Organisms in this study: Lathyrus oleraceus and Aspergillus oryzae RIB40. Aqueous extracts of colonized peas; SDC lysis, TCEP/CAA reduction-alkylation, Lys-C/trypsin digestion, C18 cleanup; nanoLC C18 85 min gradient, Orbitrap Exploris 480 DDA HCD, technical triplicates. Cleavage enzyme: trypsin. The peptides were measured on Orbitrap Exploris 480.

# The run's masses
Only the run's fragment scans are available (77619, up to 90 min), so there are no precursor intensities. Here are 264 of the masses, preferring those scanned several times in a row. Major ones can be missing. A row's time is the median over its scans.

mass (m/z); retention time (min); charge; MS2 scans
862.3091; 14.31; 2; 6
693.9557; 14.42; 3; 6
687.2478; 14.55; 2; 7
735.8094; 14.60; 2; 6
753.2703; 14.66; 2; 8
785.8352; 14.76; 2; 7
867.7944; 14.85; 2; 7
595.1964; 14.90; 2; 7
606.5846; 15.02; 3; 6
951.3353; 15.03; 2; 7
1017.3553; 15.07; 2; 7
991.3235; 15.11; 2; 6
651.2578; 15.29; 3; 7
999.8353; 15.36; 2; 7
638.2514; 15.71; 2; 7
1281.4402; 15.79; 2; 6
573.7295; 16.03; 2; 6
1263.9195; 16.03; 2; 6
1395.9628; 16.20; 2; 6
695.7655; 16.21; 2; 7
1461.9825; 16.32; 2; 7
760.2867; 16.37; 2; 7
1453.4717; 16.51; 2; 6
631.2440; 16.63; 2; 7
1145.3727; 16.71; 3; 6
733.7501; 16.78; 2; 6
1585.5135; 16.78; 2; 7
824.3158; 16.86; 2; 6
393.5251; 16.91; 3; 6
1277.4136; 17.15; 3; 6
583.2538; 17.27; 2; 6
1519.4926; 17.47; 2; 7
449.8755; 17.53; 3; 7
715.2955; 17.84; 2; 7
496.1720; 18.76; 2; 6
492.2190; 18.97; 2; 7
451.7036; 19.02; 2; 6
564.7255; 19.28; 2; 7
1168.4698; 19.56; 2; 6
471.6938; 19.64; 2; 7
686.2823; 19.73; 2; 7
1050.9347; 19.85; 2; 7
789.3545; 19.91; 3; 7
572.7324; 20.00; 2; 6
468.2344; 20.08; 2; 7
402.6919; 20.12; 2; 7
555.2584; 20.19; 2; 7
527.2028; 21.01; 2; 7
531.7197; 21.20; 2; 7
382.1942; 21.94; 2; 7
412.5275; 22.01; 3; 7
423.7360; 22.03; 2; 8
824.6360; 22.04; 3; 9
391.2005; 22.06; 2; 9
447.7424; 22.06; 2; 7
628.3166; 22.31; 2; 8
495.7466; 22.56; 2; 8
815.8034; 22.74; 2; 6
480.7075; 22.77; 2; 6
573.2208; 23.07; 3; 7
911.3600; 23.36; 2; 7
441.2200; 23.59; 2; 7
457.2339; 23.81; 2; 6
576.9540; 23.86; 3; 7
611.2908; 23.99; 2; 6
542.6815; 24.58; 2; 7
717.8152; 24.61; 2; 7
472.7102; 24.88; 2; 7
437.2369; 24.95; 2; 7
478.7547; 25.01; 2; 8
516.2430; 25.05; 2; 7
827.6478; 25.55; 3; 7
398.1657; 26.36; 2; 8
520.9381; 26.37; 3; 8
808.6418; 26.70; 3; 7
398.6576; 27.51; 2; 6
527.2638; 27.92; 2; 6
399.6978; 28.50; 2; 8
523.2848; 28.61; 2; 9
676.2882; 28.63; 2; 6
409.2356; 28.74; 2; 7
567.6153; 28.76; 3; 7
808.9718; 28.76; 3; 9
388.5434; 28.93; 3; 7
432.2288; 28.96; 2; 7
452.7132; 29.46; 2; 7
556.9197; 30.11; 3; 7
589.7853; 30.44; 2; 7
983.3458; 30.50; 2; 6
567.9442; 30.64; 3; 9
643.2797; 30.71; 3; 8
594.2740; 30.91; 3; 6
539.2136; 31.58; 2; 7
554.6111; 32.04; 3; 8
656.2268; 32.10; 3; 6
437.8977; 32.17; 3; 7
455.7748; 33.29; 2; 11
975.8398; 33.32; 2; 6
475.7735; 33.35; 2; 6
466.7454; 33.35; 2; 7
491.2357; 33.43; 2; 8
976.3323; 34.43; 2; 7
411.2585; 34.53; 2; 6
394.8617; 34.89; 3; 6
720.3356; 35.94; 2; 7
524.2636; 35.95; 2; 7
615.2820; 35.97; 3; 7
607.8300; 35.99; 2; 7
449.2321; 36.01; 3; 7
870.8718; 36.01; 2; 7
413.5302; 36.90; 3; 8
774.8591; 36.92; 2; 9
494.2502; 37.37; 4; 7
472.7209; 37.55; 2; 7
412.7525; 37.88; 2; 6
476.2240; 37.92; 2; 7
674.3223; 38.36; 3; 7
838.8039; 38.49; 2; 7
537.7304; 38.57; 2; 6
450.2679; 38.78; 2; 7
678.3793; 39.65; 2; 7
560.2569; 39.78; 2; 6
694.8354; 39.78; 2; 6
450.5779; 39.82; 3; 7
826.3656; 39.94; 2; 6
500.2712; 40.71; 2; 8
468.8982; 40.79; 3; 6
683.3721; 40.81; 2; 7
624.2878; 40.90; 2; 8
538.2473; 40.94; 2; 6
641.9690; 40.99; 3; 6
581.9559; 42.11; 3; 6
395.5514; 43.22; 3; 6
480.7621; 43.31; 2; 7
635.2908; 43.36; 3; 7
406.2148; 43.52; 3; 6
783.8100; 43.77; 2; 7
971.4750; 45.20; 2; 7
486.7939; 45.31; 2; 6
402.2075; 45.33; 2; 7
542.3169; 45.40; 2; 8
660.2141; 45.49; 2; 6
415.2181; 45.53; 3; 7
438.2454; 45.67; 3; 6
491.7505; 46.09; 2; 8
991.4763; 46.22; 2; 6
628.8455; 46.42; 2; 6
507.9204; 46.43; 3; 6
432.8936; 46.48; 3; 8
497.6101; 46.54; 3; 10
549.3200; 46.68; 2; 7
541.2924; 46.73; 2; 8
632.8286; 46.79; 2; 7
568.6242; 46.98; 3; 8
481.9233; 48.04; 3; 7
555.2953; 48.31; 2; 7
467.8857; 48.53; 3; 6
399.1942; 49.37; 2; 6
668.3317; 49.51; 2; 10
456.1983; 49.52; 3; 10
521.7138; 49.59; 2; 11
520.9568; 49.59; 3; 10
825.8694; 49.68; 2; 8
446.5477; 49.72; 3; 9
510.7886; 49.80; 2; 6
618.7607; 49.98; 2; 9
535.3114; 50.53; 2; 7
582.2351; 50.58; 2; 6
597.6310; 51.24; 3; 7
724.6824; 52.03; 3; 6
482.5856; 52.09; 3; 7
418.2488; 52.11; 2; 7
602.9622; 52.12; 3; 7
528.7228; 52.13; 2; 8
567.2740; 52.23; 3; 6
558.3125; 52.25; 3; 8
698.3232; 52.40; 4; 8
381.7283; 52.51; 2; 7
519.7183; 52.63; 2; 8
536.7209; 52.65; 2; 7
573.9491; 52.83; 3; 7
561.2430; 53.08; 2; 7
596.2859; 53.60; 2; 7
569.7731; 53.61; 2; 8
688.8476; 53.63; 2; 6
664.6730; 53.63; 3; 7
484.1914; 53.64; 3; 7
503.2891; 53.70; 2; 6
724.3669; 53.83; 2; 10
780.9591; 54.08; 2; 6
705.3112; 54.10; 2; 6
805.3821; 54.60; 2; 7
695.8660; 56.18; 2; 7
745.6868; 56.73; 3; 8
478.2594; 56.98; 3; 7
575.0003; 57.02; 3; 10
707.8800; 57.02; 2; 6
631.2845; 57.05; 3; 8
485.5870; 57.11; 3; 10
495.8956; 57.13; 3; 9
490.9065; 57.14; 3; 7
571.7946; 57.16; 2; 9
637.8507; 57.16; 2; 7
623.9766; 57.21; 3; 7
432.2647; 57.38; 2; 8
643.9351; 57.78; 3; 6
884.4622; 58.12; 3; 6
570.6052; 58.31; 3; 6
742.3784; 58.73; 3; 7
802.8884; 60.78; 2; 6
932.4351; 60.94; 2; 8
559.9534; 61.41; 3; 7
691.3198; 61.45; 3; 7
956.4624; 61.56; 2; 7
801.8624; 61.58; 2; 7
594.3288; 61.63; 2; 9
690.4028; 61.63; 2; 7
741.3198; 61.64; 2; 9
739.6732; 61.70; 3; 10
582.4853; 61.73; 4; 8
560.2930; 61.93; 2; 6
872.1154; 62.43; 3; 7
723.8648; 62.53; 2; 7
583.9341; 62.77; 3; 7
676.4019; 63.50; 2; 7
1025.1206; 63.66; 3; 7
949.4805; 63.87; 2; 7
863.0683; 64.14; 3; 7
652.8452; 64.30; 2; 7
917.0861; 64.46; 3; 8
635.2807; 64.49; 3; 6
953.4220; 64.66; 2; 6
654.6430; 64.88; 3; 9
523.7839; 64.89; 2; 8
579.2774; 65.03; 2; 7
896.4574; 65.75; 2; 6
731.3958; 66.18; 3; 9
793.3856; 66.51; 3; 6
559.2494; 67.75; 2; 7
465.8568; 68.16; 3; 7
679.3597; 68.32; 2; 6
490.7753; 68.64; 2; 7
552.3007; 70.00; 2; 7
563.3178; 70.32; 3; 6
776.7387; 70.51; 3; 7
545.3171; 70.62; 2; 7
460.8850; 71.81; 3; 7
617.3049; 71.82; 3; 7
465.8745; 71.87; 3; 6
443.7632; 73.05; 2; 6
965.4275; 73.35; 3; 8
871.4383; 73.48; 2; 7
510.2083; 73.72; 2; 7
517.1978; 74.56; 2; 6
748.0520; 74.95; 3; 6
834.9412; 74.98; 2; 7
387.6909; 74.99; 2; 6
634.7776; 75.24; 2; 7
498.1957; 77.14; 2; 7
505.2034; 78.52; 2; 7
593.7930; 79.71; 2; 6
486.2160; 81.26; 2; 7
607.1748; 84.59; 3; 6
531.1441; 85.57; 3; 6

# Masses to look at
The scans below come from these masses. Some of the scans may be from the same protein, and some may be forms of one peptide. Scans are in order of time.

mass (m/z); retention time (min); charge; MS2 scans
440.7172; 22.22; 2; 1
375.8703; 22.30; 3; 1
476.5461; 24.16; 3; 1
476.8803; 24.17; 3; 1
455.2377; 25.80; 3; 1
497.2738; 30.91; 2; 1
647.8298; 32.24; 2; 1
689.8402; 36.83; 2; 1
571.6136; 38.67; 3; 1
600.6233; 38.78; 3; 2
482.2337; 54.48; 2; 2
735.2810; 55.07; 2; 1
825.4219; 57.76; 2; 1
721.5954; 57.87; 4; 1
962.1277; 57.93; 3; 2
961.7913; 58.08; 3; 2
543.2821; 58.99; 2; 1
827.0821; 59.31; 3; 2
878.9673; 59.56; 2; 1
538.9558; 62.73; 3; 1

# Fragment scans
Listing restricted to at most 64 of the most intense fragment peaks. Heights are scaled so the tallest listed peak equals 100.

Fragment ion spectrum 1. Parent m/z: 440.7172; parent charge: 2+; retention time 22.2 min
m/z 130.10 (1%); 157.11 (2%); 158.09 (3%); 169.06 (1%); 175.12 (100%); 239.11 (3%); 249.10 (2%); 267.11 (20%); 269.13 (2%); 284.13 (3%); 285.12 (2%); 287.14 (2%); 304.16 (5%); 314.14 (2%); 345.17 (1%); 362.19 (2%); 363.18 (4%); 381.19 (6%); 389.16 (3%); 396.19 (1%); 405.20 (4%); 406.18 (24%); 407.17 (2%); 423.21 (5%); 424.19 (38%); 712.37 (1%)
Likeliest peptide: none found

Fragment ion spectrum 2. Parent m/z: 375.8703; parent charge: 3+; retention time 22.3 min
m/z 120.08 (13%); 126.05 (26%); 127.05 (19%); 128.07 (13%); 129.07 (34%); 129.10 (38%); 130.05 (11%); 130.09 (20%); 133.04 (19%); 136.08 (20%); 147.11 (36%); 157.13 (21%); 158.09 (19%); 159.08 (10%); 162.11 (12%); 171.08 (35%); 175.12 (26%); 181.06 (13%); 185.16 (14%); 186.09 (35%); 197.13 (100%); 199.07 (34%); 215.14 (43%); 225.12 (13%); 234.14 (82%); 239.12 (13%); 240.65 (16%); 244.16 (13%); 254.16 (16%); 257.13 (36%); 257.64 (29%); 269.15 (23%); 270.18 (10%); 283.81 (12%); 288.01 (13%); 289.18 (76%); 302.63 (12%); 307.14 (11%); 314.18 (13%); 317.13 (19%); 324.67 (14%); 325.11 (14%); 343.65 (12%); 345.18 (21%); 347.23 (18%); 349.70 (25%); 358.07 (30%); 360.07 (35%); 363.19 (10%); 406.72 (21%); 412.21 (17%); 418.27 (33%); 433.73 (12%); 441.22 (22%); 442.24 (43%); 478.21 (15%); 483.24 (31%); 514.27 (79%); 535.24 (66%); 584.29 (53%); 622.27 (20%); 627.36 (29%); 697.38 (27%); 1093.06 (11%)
Likeliest peptide: EIANAIHTTR
Chance of being right: 0.99
Other candidates: none close
From: 3-hydroxyisobutyrate dehydrogenase (AO090023000518, Q2UHA9)
Assignments: 158.09 (y1-NH3), 175.12 (y1), 215.14 (a2), 225.12 (b2-H2O), 257.13 (int. ANA), 257.64 (y4 2+), 314.18 (y5 2+), 349.70 (y6 2+), 406.72 (y7 2+), 433.73 (y8-NH3 2+), 442.24 (y8 2+), 514.27 (y4), 627.36 (y5)

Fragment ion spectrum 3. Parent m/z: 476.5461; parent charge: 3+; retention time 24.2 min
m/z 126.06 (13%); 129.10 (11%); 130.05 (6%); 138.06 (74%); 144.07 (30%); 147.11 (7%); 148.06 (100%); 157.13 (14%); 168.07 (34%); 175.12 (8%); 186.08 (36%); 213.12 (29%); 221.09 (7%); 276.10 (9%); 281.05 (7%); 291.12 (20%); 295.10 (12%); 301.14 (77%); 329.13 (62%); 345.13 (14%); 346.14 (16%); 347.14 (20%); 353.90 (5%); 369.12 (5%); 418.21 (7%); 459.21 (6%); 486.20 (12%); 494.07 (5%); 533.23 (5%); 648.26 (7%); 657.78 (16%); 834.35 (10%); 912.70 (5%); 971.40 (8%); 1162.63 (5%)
Likeliest peptide: LANSAHWDDENR
Chance of being right: 0.90
Other candidates: none close
From: DNA, SC102 (AO090102000538, Q2UA55)
Assignments: 157.13 (a2), 175.12 (y1), 418.21 (y3), 486.20 (y7 2+), 533.23 (y4), 648.26 (y5), 657.78 (y11 2+), 834.35 (y6), 971.40 (y7)

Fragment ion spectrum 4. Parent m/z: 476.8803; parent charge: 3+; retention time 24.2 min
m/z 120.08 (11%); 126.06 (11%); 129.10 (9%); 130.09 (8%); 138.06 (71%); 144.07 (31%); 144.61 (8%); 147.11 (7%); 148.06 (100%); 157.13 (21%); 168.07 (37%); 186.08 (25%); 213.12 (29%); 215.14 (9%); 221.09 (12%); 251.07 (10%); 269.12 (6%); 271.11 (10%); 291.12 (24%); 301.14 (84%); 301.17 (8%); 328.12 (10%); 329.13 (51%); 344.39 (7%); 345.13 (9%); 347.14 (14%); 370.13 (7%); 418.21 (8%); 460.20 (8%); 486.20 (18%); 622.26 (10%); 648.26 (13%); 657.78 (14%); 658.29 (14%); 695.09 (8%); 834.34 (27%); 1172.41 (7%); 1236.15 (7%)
Likeliest peptide: LANSAHWDDENR picked at isotope +1
Chance of being right: 0.90
Other candidates: none close
From: DNA, SC102 (AO090102000538, Q2UA55)
Assignments: 157.13 (a2), 418.21 (y3), 486.20 (y7 2+), 622.26 (y10 2+), 648.26 (y5), 657.78 (y11 2+), 658.29 (y11 2+ isotope), 834.34 (y6)

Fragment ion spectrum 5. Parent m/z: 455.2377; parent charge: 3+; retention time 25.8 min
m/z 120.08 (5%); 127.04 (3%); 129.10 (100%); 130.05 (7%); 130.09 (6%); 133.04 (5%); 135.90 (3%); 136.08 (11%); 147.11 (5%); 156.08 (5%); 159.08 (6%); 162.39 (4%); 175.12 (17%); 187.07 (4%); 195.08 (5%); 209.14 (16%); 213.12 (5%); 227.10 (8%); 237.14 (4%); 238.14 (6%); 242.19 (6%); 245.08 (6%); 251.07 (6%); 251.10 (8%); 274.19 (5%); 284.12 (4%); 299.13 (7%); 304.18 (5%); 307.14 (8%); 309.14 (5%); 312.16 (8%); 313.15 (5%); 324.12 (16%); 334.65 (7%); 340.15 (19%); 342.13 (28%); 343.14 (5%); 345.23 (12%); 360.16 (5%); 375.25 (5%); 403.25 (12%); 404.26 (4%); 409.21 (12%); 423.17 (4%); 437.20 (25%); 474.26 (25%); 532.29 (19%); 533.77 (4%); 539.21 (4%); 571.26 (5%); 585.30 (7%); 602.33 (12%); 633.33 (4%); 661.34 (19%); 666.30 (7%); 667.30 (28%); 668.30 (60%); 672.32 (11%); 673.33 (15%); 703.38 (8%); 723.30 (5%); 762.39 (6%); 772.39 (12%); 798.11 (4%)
Likeliest peptide: RFVEETQEAVR
Chance of being right: 0.99
Other candidates: none close
From: 3-hydroxyisobutyrate dehydrogenase (AO090023000518, Q2UHA9)
Assignments: 120.08 (F immonium), 175.12 (y1), 274.19 (y2), 304.18 (b2), 345.23 (y3), 375.25 (a3), 403.25 (b3), 474.26 (y4), 532.29 (b4), 585.30 (y5-NH3), 602.33 (y5), 661.34 (b5), 703.38 (y6), 762.39 (b6)

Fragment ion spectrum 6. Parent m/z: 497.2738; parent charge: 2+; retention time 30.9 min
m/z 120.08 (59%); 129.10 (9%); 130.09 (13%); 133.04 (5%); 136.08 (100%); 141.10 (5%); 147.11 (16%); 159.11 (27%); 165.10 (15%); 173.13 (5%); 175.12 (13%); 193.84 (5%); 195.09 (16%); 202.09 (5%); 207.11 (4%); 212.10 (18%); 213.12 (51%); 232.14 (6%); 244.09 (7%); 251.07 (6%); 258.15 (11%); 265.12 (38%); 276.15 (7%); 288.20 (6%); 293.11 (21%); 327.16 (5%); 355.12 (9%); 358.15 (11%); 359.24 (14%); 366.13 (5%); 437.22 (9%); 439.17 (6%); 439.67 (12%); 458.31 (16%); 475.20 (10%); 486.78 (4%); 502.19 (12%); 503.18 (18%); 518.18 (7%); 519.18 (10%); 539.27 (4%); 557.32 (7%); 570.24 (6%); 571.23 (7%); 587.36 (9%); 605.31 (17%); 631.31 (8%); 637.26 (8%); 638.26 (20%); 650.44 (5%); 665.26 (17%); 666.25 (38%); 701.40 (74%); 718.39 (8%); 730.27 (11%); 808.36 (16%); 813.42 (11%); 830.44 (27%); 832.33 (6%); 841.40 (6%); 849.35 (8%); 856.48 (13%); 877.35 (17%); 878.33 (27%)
Likeliest peptide: HGELPALEK
Chance of being right: 0.90
Other candidates: none close
From: 3-hydroxyisobutyrate dehydrogenase (AO090023000518, Q2UHA9)
Assignments: 129.10 (y1-H2O), 130.09 (y1-NH3), 147.11 (y1), 195.09 (b2), 258.15 (y2-H2O), 276.15 (y2), 437.22 (b4), 557.32 (y5), 605.31 (b6), 718.39 (b7), 856.48 (y8)
Likely co-fragmented peptide: YENEVALR, 2+, precursor 497.25. Ions: 175.12 (y1), 288.20 (y2), 293.11 (b2), 359.24 (y3), 458.31 (y4), 701.40 (y6), 830.44 (y7)

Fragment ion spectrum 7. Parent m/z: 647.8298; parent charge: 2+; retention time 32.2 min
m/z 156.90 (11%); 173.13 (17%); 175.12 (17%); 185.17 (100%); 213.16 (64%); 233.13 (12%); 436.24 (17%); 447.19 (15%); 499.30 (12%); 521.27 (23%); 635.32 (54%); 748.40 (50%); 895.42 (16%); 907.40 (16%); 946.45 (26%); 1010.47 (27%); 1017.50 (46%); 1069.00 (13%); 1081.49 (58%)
Likeliest peptide: VLADM[+15.9949]INTSTGR picked at isotope +1
Chance of being right: 0.99
Other candidates: none close
From: 3-hydroxyisobutyrate dehydrogenase (AO090023000518, Q2UHA9)
Assignments: 175.12 (y1), 185.17 (a2), 213.16 (b2), 447.19 (int. LADM[+15.9949]), 521.27 (y5), 635.32 (y6), 748.40 (y7), 895.42 (y8), 1010.47 (y9), 1017.50 (y10-CH4SO), 1081.49 (y10)

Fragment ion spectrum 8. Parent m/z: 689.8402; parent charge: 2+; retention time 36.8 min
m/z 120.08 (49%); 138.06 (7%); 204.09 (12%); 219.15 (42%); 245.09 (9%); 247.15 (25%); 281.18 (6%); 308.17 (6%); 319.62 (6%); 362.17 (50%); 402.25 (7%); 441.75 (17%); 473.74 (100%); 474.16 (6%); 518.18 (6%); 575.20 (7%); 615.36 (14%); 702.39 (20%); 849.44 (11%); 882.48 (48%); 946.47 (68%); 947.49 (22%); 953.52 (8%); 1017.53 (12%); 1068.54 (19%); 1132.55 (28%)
Likeliest peptide: FVDAPM[+15.9949]SGGVVGAR
Chance of being right: 0.99
Other candidates: none close
From: 3-hydroxyisobutyrate dehydrogenase (AO090023000518, Q2UHA9)
Assignments: 120.08 (F immonium), 219.15 (a2), 245.09 (int. PM[+15.9949]), 247.15 (b2), 362.17 (b3), 402.25 (y4), 441.75 (y10-CH4SO 2+), 473.74 (y10 2+), 615.36 (y7), 702.39 (y8), 849.44 (y9), 882.48 (y10-CH4SO), 946.47 (y10), 953.52 (y11-CH4SO), 1017.53 (y11), 1068.54 (y12-CH4SO), 1132.55 (y12)

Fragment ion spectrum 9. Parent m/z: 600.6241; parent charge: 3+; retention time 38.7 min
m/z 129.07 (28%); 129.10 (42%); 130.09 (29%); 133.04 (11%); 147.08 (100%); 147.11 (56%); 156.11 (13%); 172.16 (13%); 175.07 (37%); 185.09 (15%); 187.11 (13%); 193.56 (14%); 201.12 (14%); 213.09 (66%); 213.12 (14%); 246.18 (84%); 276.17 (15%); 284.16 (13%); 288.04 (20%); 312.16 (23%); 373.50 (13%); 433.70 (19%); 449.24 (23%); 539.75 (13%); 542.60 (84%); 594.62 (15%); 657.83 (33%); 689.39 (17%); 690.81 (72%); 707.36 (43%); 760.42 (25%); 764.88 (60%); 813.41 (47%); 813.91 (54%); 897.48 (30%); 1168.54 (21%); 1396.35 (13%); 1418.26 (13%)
Likeliest peptide: SSPDVC[+57.0215]SGIHATNIDVK
Chance of being right: 0.99
Other candidates: none close
From: galacturonan 1,4-alpha-galacturonidase (AO090026000784, Q2UE27)
Assignments: 129.10 (y1-H2O), 130.09 (y1-NH3), 133.04 (C(cam) immonium), 147.08 (a2), 147.11 (y1), 175.07 (b2), 185.09 (int. SP), 213.09 (int. PD), 246.18 (y2), 312.16 (int. PDV), 449.24 (y8 2+), 542.60 (y15 3+), 594.62 (precursor-H2O 3+), 657.83 (y12 2+), 689.39 (y6), 707.36 (y13 2+), 760.42 (y7), 764.88 (y14 2+), 813.41 (y15 2+), 813.91 (y15 2+ isotope), 897.48 (y8)

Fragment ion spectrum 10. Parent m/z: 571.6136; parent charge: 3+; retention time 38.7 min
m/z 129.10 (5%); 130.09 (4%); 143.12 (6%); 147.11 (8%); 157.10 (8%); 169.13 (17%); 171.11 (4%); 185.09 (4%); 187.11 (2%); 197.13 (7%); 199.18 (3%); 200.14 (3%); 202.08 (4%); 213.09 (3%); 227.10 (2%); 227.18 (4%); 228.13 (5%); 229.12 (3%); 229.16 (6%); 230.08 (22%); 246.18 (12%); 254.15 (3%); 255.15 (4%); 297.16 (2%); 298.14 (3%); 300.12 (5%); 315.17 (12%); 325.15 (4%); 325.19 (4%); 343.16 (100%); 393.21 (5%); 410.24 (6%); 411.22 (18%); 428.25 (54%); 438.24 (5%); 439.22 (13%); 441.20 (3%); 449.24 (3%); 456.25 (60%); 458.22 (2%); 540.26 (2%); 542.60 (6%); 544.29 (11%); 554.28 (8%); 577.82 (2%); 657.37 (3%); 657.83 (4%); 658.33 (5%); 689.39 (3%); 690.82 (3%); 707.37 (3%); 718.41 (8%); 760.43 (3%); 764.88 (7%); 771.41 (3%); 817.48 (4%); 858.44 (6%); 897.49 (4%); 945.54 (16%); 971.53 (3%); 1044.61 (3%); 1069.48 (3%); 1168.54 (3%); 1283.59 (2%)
Compared with scan 9, the neutral mass is about 87.03 Da lighter. The peaks in common include scan 9's y6, y7, y8, y8 2+, y12 2+, y13 2+, y14 2+ and y15 3+.
Likeliest peptide: SPDVC[+57.0215]SGIHATNIDVK
Chance of being right: 0.90
Other candidates: none close
From: galacturonan 1,4-alpha-galacturonidase (AO090026000784, Q2UE27)
Assignments: 129.10 (y1-H2O), 130.09 (y1-NH3), 147.11 (y1), 157.10 (a2), 185.09 (b2), 229.16 (y2-NH3), 246.18 (y2), 300.12 (b3), 449.24 (y8 2+), 542.60 (y15 3+), 577.82 (y11 2+), 657.83 (y12 2+), 658.33 (y12 2+ isotope), 689.39 (y6), 707.37 (y13 2+), 760.43 (y7), 764.88 (y14 2+), 897.49 (y8)

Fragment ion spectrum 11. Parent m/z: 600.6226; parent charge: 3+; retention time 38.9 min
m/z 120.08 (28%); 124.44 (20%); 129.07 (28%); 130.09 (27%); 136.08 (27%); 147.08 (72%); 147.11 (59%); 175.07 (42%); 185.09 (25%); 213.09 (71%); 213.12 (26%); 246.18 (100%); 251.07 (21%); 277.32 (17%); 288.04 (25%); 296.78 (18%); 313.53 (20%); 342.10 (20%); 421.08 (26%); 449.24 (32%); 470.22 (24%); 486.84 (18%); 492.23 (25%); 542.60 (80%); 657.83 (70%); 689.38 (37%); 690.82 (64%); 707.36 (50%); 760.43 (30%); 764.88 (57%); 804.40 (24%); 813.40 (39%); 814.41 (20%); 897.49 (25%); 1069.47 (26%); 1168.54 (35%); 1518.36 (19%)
The same precursor as scan 9 and at about the same time. Shared peaks include that scan's y7, y8, y8 2+, y12 2+, y13 2+, y14 2+, y15 2+ and y15 3+.
Likeliest peptide: SSPDVC[+57.0215]SGIHATNIDVK
Chance of being right: 0.99
Other candidates: none close
From: galacturonan 1,4-alpha-galacturonidase (AO090026000784, Q2UE27)
Assignments: 130.09 (y1-NH3), 147.08 (a2), 147.11 (y1), 175.07 (b2), 185.09 (int. SP), 213.09 (int. PD), 246.18 (y2), 449.24 (y8 2+), 542.60 (y15 3+), 657.83 (y12 2+), 689.38 (y6), 707.36 (y13 2+), 760.43 (y7), 764.88 (y14 2+), 804.40 (y15-H2O 2+), 813.40 (y15 2+), 897.49 (y8)

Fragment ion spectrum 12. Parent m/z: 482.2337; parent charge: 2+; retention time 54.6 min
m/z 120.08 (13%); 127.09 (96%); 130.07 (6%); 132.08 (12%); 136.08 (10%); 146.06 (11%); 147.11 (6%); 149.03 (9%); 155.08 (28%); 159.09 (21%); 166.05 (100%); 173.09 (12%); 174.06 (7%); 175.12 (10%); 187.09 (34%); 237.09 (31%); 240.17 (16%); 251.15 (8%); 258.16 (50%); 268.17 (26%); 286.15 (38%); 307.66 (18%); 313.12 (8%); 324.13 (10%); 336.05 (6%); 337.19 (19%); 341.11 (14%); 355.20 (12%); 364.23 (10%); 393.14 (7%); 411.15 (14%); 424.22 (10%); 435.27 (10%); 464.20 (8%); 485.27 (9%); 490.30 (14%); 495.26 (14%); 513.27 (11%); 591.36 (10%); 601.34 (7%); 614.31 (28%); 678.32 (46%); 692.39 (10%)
Likeliest peptide: VWPGISSAM[+15.9949]
Chance of being right: 0.99
Other candidates: none close
From: galacturonan 1,4-alpha-galacturonidase (AO090026000784, Q2UE27)
Assignments: 159.09 (W immonium), 166.05 (y1), 173.09 (y2-CH4SO), 237.09 (y2), 258.16 (a2), 268.17 (int. PGI), 286.15 (b2), 324.13 (y3), 393.14 (y4-H2O), 411.15 (y4), 513.27 (int. PGISSA), 614.31 (y7-CH4SO), 678.32 (y7)

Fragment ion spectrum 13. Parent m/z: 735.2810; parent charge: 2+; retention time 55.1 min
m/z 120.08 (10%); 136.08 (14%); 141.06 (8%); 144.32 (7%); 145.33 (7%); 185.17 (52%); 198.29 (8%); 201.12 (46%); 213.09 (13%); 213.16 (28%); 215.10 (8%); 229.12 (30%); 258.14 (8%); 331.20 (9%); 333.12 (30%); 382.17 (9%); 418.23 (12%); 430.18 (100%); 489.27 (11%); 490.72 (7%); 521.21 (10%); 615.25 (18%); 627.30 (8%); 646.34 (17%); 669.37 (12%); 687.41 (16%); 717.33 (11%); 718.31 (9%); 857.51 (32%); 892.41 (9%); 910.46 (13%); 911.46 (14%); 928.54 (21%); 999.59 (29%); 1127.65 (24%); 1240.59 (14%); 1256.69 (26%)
Likeliest peptide: unassigned
Part of the spectrum fits: LVEGAAAGIVVASPSK, 2+, precursor 734.92. Ions: 213.16 (b2), 331.20 (y3), 418.23 (y4), 489.27 (y5), 687.41 (y7), 857.51 (y9), 928.54 (y10), 999.59 (y11), 1127.65 (y13), 1256.69 (y14)

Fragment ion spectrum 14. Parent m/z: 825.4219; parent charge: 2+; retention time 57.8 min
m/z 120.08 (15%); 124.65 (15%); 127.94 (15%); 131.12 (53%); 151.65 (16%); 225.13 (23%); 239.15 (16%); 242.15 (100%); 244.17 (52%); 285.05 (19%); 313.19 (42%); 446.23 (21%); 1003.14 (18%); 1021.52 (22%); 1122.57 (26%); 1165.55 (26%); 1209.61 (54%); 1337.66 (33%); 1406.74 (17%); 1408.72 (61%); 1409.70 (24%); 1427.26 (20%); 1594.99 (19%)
Likeliest peptide: LQAQSTSFLDISDPK
Chance of being right: 0.99
Other candidates: none close
From: Ubiquitin fusion degradation protein 1 (AO090005000853, Q2URF2)
Assignments: 120.08 (F immonium), 225.13 (b2-NH3), 242.15 (b2), 244.17 (y2), 313.19 (b3), 446.23 (y4), 1021.52 (y9), 1122.57 (y10), 1209.61 (y11), 1337.66 (y12), 1408.72 (y13)

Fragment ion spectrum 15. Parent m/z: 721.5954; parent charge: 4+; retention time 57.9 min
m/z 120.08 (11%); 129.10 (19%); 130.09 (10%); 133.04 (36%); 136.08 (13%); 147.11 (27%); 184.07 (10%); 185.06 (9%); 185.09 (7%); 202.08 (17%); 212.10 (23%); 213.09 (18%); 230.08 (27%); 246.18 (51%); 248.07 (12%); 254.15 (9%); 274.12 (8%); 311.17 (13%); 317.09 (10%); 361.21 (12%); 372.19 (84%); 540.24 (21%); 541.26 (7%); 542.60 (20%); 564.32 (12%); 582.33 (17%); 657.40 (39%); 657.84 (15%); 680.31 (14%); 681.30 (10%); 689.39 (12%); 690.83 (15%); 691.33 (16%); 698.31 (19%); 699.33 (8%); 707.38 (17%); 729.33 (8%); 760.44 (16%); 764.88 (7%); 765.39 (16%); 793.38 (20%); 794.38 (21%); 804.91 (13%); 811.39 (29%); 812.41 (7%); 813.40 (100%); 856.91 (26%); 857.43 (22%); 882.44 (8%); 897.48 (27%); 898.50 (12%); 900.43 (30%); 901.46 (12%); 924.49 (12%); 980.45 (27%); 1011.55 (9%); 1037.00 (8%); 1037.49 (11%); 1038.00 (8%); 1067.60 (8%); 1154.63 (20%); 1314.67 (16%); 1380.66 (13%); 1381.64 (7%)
Compared with scan 9, the neutral mass is about 1083.50 Da heavier. The peaks in common include that scan's y1, y2, y6, y8, y12 2+, y14 2+, y15 2+ and y15 3+.
Likeliest peptide: NDPNVGTIIC[+57.0215]SSPDVC[+57.0215]SGIHATNIDVK
Chance of being right: 0.99
Other candidates: none close
From: galacturonan 1,4-alpha-galacturonidase (AO090026000784, Q2UE27)
Assignments: 129.10 (y1-H2O), 130.09 (y1-NH3), 133.04 (C(cam) immonium), 147.11 (y1), 185.09 (int. SP), 202.08 (a2), 212.10 (int. PN), 213.09 (int. DP), 230.08 (b2), 246.18 (y2), 248.07 (int. C[+57.0215]S), 274.12 (int. IC[+57.0215]), 311.17 (int. PNV), 361.21 (y3), 372.19 (int. NVGT), 540.24 (b5), 542.60 (y15 3+), 657.84 (y12 2+), 689.39 (y6), 698.31 (b7), 764.88 (y14 2+), 793.38 (b8-H2O), 794.38 (b8-NH3), 811.39 (b8), 813.40 (y15 2+), 856.91 (y16 2+), 897.48 (y8), 900.43 (y17 2+), 924.49 (b9), 980.45 (y18 2+), 1037.00 (y19 2+), 1067.60 (y10), 1154.63 (y11), 1314.67 (y12)

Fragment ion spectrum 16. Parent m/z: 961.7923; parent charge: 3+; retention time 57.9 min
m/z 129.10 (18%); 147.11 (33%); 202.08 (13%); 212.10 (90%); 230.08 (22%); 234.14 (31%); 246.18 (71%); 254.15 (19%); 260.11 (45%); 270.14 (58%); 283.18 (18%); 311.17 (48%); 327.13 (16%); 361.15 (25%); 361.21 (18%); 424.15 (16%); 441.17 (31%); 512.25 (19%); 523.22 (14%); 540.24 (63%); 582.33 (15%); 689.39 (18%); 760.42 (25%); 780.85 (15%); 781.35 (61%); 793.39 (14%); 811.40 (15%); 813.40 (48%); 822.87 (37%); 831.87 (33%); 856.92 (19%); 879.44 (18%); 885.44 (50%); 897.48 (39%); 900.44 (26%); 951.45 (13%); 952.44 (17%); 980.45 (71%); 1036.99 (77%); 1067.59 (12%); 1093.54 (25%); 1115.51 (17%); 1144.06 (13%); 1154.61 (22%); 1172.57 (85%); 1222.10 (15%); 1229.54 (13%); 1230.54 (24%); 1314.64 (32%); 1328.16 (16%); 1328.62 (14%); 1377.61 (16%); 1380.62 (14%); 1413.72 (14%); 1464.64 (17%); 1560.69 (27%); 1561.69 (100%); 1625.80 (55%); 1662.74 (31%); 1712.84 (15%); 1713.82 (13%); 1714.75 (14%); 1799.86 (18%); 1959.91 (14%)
The same neutral mass as scan 15, at another charge and at about the same time. The peaks in common include that scan's y10, y11, y12, y15 2+, y16 2+, y17 2+, y18 2+ and y19 2+.
Likeliest peptide: NDPNVGTIIC[+57.0215]SSPDVC[+57.0215]SGIHATNIDVK
Chance of being right: 0.99
Other candidates: none close
From: galacturonan 1,4-alpha-galacturonidase (AO090026000784, Q2UE27)
Assignments: 129.10 (y1-H2O), 147.11 (y1), 202.08 (a2), 212.10 (int. PN), 230.08 (b2), 246.18 (y2), 260.11 (int. VC[+57.0215]), 311.17 (int. PNV), 327.13 (b3), 361.15 (int. IC[+57.0215]S), 361.21 (y3), 424.15 (b4-NH3), 441.17 (b4), 512.25 (a5), 523.22 (b5-NH3), 540.24 (b5), 582.33 (int. PNVGTI), 689.39 (y6), 760.42 (y7), 793.39 (b8-H2O), 811.40 (b8), 813.40 (y15 2+), 856.92 (y16 2+), 885.44 (y25 3+), 897.48 (y8), 900.44 (y17 2+), 980.45 (y18 2+), 1036.99 (y19 2+), 1067.59 (y10), 1093.54 (y20 2+), 1144.06 (y21 2+), 1154.61 (y11), 1172.57 (y22 2+), 1222.10 (y23 2+), 1314.64 (y12), 1413.72 (y13), 1625.80 (y15), 1712.84 (y16), 1799.86 (y17), 1959.91 (y18)

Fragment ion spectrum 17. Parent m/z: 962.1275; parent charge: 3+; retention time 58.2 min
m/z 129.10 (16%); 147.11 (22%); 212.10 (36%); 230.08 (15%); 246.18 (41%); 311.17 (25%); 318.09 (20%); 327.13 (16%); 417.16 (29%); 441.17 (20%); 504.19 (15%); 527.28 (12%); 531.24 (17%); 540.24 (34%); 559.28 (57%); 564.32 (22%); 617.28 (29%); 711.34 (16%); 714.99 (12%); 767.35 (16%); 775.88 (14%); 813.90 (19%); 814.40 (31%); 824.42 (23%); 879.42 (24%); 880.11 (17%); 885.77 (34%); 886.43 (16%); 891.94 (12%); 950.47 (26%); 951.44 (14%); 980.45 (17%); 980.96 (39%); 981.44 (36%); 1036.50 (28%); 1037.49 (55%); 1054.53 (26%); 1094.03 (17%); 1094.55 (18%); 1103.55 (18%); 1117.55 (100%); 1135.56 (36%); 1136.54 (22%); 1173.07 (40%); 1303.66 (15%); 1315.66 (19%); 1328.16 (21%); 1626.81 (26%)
Against scan 16, this peptide measures about 1.01 Da heavier. The peaks in common include scan 16's b2, b3, b4, b5, y1 and y2. Shifted by that mass, divided by the ion's charge: that scan's y12 to 1315.66, y15 to 1626.81, y15 2+ to 813.90, y18 2+ to 980.96, y19 2+ to 1037.49.
Likeliest peptide: NDPNVGTIIC[+57.0215]SSPDVC[+57.0215]SGIHATN[+0.9840]IDVK
Chance of being right: 0.70
Other candidates: none close
From: galacturonan 1,4-alpha-galacturonidase (AO090026000784, Q2UE27), if the peptide is right
Assignments: 129.10 (y1-H2O), 147.11 (y1), 230.08 (b2), 246.18 (y2), 311.17 (int. PNV), 327.13 (b3), 441.17 (b4), 540.24 (b5), 813.90 (y15 2+), 814.40 (y15 2+ isotope), 885.77 (y25 3+), 980.96 (y18 2+), 1037.49 (y19 2+), 1094.03 (y20 2+), 1135.56 (y21-H2O 2+), 1173.07 (y22 2+), 1315.66 (y12), 1328.16 (y25 2+), 1626.81 (y15)

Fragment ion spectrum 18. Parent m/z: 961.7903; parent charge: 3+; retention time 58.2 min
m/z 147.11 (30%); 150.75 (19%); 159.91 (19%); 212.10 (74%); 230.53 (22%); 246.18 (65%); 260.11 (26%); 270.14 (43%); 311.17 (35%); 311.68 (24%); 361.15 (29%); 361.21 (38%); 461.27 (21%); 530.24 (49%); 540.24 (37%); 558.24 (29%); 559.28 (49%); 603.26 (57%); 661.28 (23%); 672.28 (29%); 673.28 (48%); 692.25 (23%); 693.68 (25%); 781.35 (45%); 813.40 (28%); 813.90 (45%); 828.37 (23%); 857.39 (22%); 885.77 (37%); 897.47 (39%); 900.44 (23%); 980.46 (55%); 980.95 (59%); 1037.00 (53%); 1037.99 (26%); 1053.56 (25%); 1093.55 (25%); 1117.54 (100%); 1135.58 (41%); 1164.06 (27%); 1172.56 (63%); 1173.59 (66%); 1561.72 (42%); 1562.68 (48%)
Same neutral mass as scan 15, in a different charge state and at about the same time. Shared peaks include that scan's y1, y2, y3, y8, y15 2+, y17 2+, y18 2+ and y19 2+.
Likeliest peptide: NDPNVGTIIC[+57.0215]SSPDVC[+57.0215]SGIHATNIDVK
Chance of being right: 0.90
Other candidates: none close
From: galacturonan 1,4-alpha-galacturonidase (AO090026000784, Q2UE27)
Assignments: 147.11 (y1), 246.18 (y2), 361.15 (int. IC[+57.0215]S), 361.21 (y3), 540.24 (b5), 813.40 (y15 2+), 813.90 (y15 2+ isotope), 897.47 (y8), 900.44 (y17 2+), 980.46 (y18 2+), 1037.00 (y19 2+), 1093.55 (y20 2+), 1164.06 (y22-NH3 2+), 1172.56 (y22 2+)

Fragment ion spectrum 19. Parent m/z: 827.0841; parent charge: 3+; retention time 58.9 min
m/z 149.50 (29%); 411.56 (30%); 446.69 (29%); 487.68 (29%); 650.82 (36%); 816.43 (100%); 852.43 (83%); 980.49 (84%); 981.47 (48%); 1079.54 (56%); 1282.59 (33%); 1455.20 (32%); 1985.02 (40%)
Likeliest peptide: SYQRPALPANDSVVQSLYDQAR picked at isotope +1
Chance of being right: 0.60
Other candidates: none close
From: DNA, SC102 (AO090102000538, Q2UA55), if the peptide is right
Assignments: 650.82 (b12 2+), 816.43 (b7), 852.43 (y7), 980.49 (y8), 1079.54 (y9)

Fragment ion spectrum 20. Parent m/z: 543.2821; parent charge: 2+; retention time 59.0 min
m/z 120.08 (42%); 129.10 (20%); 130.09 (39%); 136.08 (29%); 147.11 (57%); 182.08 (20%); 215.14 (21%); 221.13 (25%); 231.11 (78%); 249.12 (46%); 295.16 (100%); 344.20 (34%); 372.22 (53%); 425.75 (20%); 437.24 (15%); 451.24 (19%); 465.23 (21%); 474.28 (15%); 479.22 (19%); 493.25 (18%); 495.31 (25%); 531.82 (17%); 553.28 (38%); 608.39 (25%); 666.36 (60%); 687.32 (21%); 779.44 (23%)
Likeliest peptide: unassigned

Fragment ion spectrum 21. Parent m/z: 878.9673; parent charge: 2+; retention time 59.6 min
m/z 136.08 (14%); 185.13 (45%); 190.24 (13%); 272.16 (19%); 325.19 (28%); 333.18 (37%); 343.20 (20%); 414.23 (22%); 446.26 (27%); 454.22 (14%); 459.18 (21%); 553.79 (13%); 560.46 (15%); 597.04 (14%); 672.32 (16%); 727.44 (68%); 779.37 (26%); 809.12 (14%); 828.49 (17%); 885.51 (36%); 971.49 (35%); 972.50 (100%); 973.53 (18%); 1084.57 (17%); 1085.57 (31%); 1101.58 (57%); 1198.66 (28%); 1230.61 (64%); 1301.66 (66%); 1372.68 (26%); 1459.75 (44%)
Likeliest peptide: LAISAAEESGTPLALADK
Chance of being right: 0.99
Other candidates: none close
From: 3-hydroxyisobutyrate dehydrogenase (AO090023000518, Q2UHA9)
Assignments: 185.13 (b2), 272.16 (int. AIS), 333.18 (y3), 343.20 (int. AISA), 446.26 (y4), 727.44 (y7), 828.49 (y8), 885.51 (y9), 1084.57 (y11-NH3), 1101.58 (y11), 1230.61 (y12), 1301.66 (y13), 1372.68 (y14), 1459.75 (y15)

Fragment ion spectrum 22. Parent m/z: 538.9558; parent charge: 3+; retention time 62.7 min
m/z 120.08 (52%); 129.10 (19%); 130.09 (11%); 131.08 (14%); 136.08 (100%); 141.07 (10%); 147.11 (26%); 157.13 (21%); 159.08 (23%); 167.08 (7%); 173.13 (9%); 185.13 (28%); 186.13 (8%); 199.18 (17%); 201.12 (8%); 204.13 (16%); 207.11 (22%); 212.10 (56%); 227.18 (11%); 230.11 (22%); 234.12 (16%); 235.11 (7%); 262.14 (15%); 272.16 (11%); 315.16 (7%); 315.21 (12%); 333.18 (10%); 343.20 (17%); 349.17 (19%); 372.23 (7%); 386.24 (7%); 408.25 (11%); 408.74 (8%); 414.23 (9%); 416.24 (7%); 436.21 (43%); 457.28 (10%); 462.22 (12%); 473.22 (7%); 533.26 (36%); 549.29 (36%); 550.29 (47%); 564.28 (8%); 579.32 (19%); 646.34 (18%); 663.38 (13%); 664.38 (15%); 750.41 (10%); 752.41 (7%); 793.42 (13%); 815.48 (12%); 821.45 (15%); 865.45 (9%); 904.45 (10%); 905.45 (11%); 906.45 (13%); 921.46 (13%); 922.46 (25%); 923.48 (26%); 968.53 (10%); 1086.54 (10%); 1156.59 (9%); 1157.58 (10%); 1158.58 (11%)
Likeliest peptide: LTHAGVLEFIAEEGK picked at isotope +1
Chance of being right: 0.99
Other candidates: none close
From: Ubiquitin fusion degradation protein 1 (AO090005000853, Q2URF2)
Assignments: 120.08 (F immonium), 129.10 (y1-H2O), 130.09 (y1-NH3), 147.11 (y1), 204.13 (y2), 315.16 (y3-H2O), 333.18 (y3), 462.22 (y4), 533.26 (y5), 579.32 (b6), 646.34 (y6), 793.42 (y7), 821.45 (b8), 904.45 (y8-H2O), 905.45 (y8-H2O isotope), 906.45 (y8-H2O 2nd isotope), 922.46 (y8), 968.53 (b9)

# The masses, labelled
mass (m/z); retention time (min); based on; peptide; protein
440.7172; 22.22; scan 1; no label; -
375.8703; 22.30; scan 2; EIANAIHTTR; 3-hydroxyisobutyrate dehydrogenase (Q2UHA9)
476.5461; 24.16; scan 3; LANSAHWDDENR; DNA, SC102 (Q2UA55)
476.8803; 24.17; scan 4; LANSAHWDDENR picked at isotope +1; DNA, SC102 (Q2UA55)
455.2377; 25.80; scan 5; RFVEETQEAVR; 3-hydroxyisobutyrate dehydrogenase (Q2UHA9)
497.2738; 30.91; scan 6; HGELPALEK; 3-hydroxyisobutyrate dehydrogenase (Q2UHA9)
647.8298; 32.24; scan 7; VLADM[+15.9949]INTSTGR picked at isotope +1; 3-hydroxyisobutyrate dehydrogenase (Q2UHA9)
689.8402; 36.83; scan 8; FVDAPM[+15.9949]SGGVVGAR; 3-hydroxyisobutyrate dehydrogenase (Q2UHA9)
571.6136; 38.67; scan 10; SPDVC[+57.0215]SGIHATNIDVK; galacturonan 1,4-alpha-galacturonidase (Q2UE27)
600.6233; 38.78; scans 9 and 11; SSPDVC[+57.0215]SGIHATNIDVK; galacturonan 1,4-alpha-galacturonidase (Q2UE27)
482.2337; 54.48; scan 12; VWPGISSAM[+15.9949]; galacturonan 1,4-alpha-galacturonidase (Q2UE27)
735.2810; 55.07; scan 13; no label; -
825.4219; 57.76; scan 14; LQAQSTSFLDISDPK; Ubiquitin fusion degradation protein 1 (Q2URF2)
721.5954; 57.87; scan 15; NDPNVGTIIC[+57.0215]SSPDVC[+57.0215]SGIHATNIDVK; galacturonan 1,4-alpha-galacturonidase (Q2UE27)
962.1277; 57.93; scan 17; NDPNVGTIIC[+57.0215]SSPDVC[+57.0215]SGIHATN[+0.9840]IDVK (uncertain); galacturonan 1,4-alpha-galacturonidase (Q2UE27), if the peptide is right
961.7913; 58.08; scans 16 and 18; NDPNVGTIIC[+57.0215]SSPDVC[+57.0215]SGIHATNIDVK; galacturonan 1,4-alpha-galacturonidase (Q2UE27)
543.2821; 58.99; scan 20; no label; -
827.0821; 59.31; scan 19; SYQRPALPANDSVVQSLYDQAR picked at isotope +1 (uncertain); DNA, SC102 (Q2UA55), if the peptide is right
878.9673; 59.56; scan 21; LAISAAEESGTPLALADK; 3-hydroxyisobutyrate dehydrogenase (Q2UHA9)
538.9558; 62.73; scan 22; LTHAGVLEFIAEEGK picked at isotope +1; Ubiquitin fusion degradation protein 1 (Q2URF2)

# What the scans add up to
- Scans 2, 5, 6, 7, 8 and 21: 6 peptides of 3-hydroxyisobutyrate dehydrogenase (AO090023000518, Q2UHA9). These scans cover residues 82-92, 139-147, 164-173, 177-190, 265-276 and 314-331 of its 363 residues.
- Scans 9, 10, 11, 12, 15, 16 and 18: 4 peptides of galacturonan 1,4-alpha-galacturonidase (AO090026000784, Q2UE27). These scans cover residues 86-94 and 163-189 of its 215 residues. Scan 17 may belong here too.
- Scans 14 and 22: 2 peptides of Ubiquitin fusion degradation protein 1 (AO090005000853, Q2URF2). These scans cover residues 87-101 and 135-149 of its 369 residues.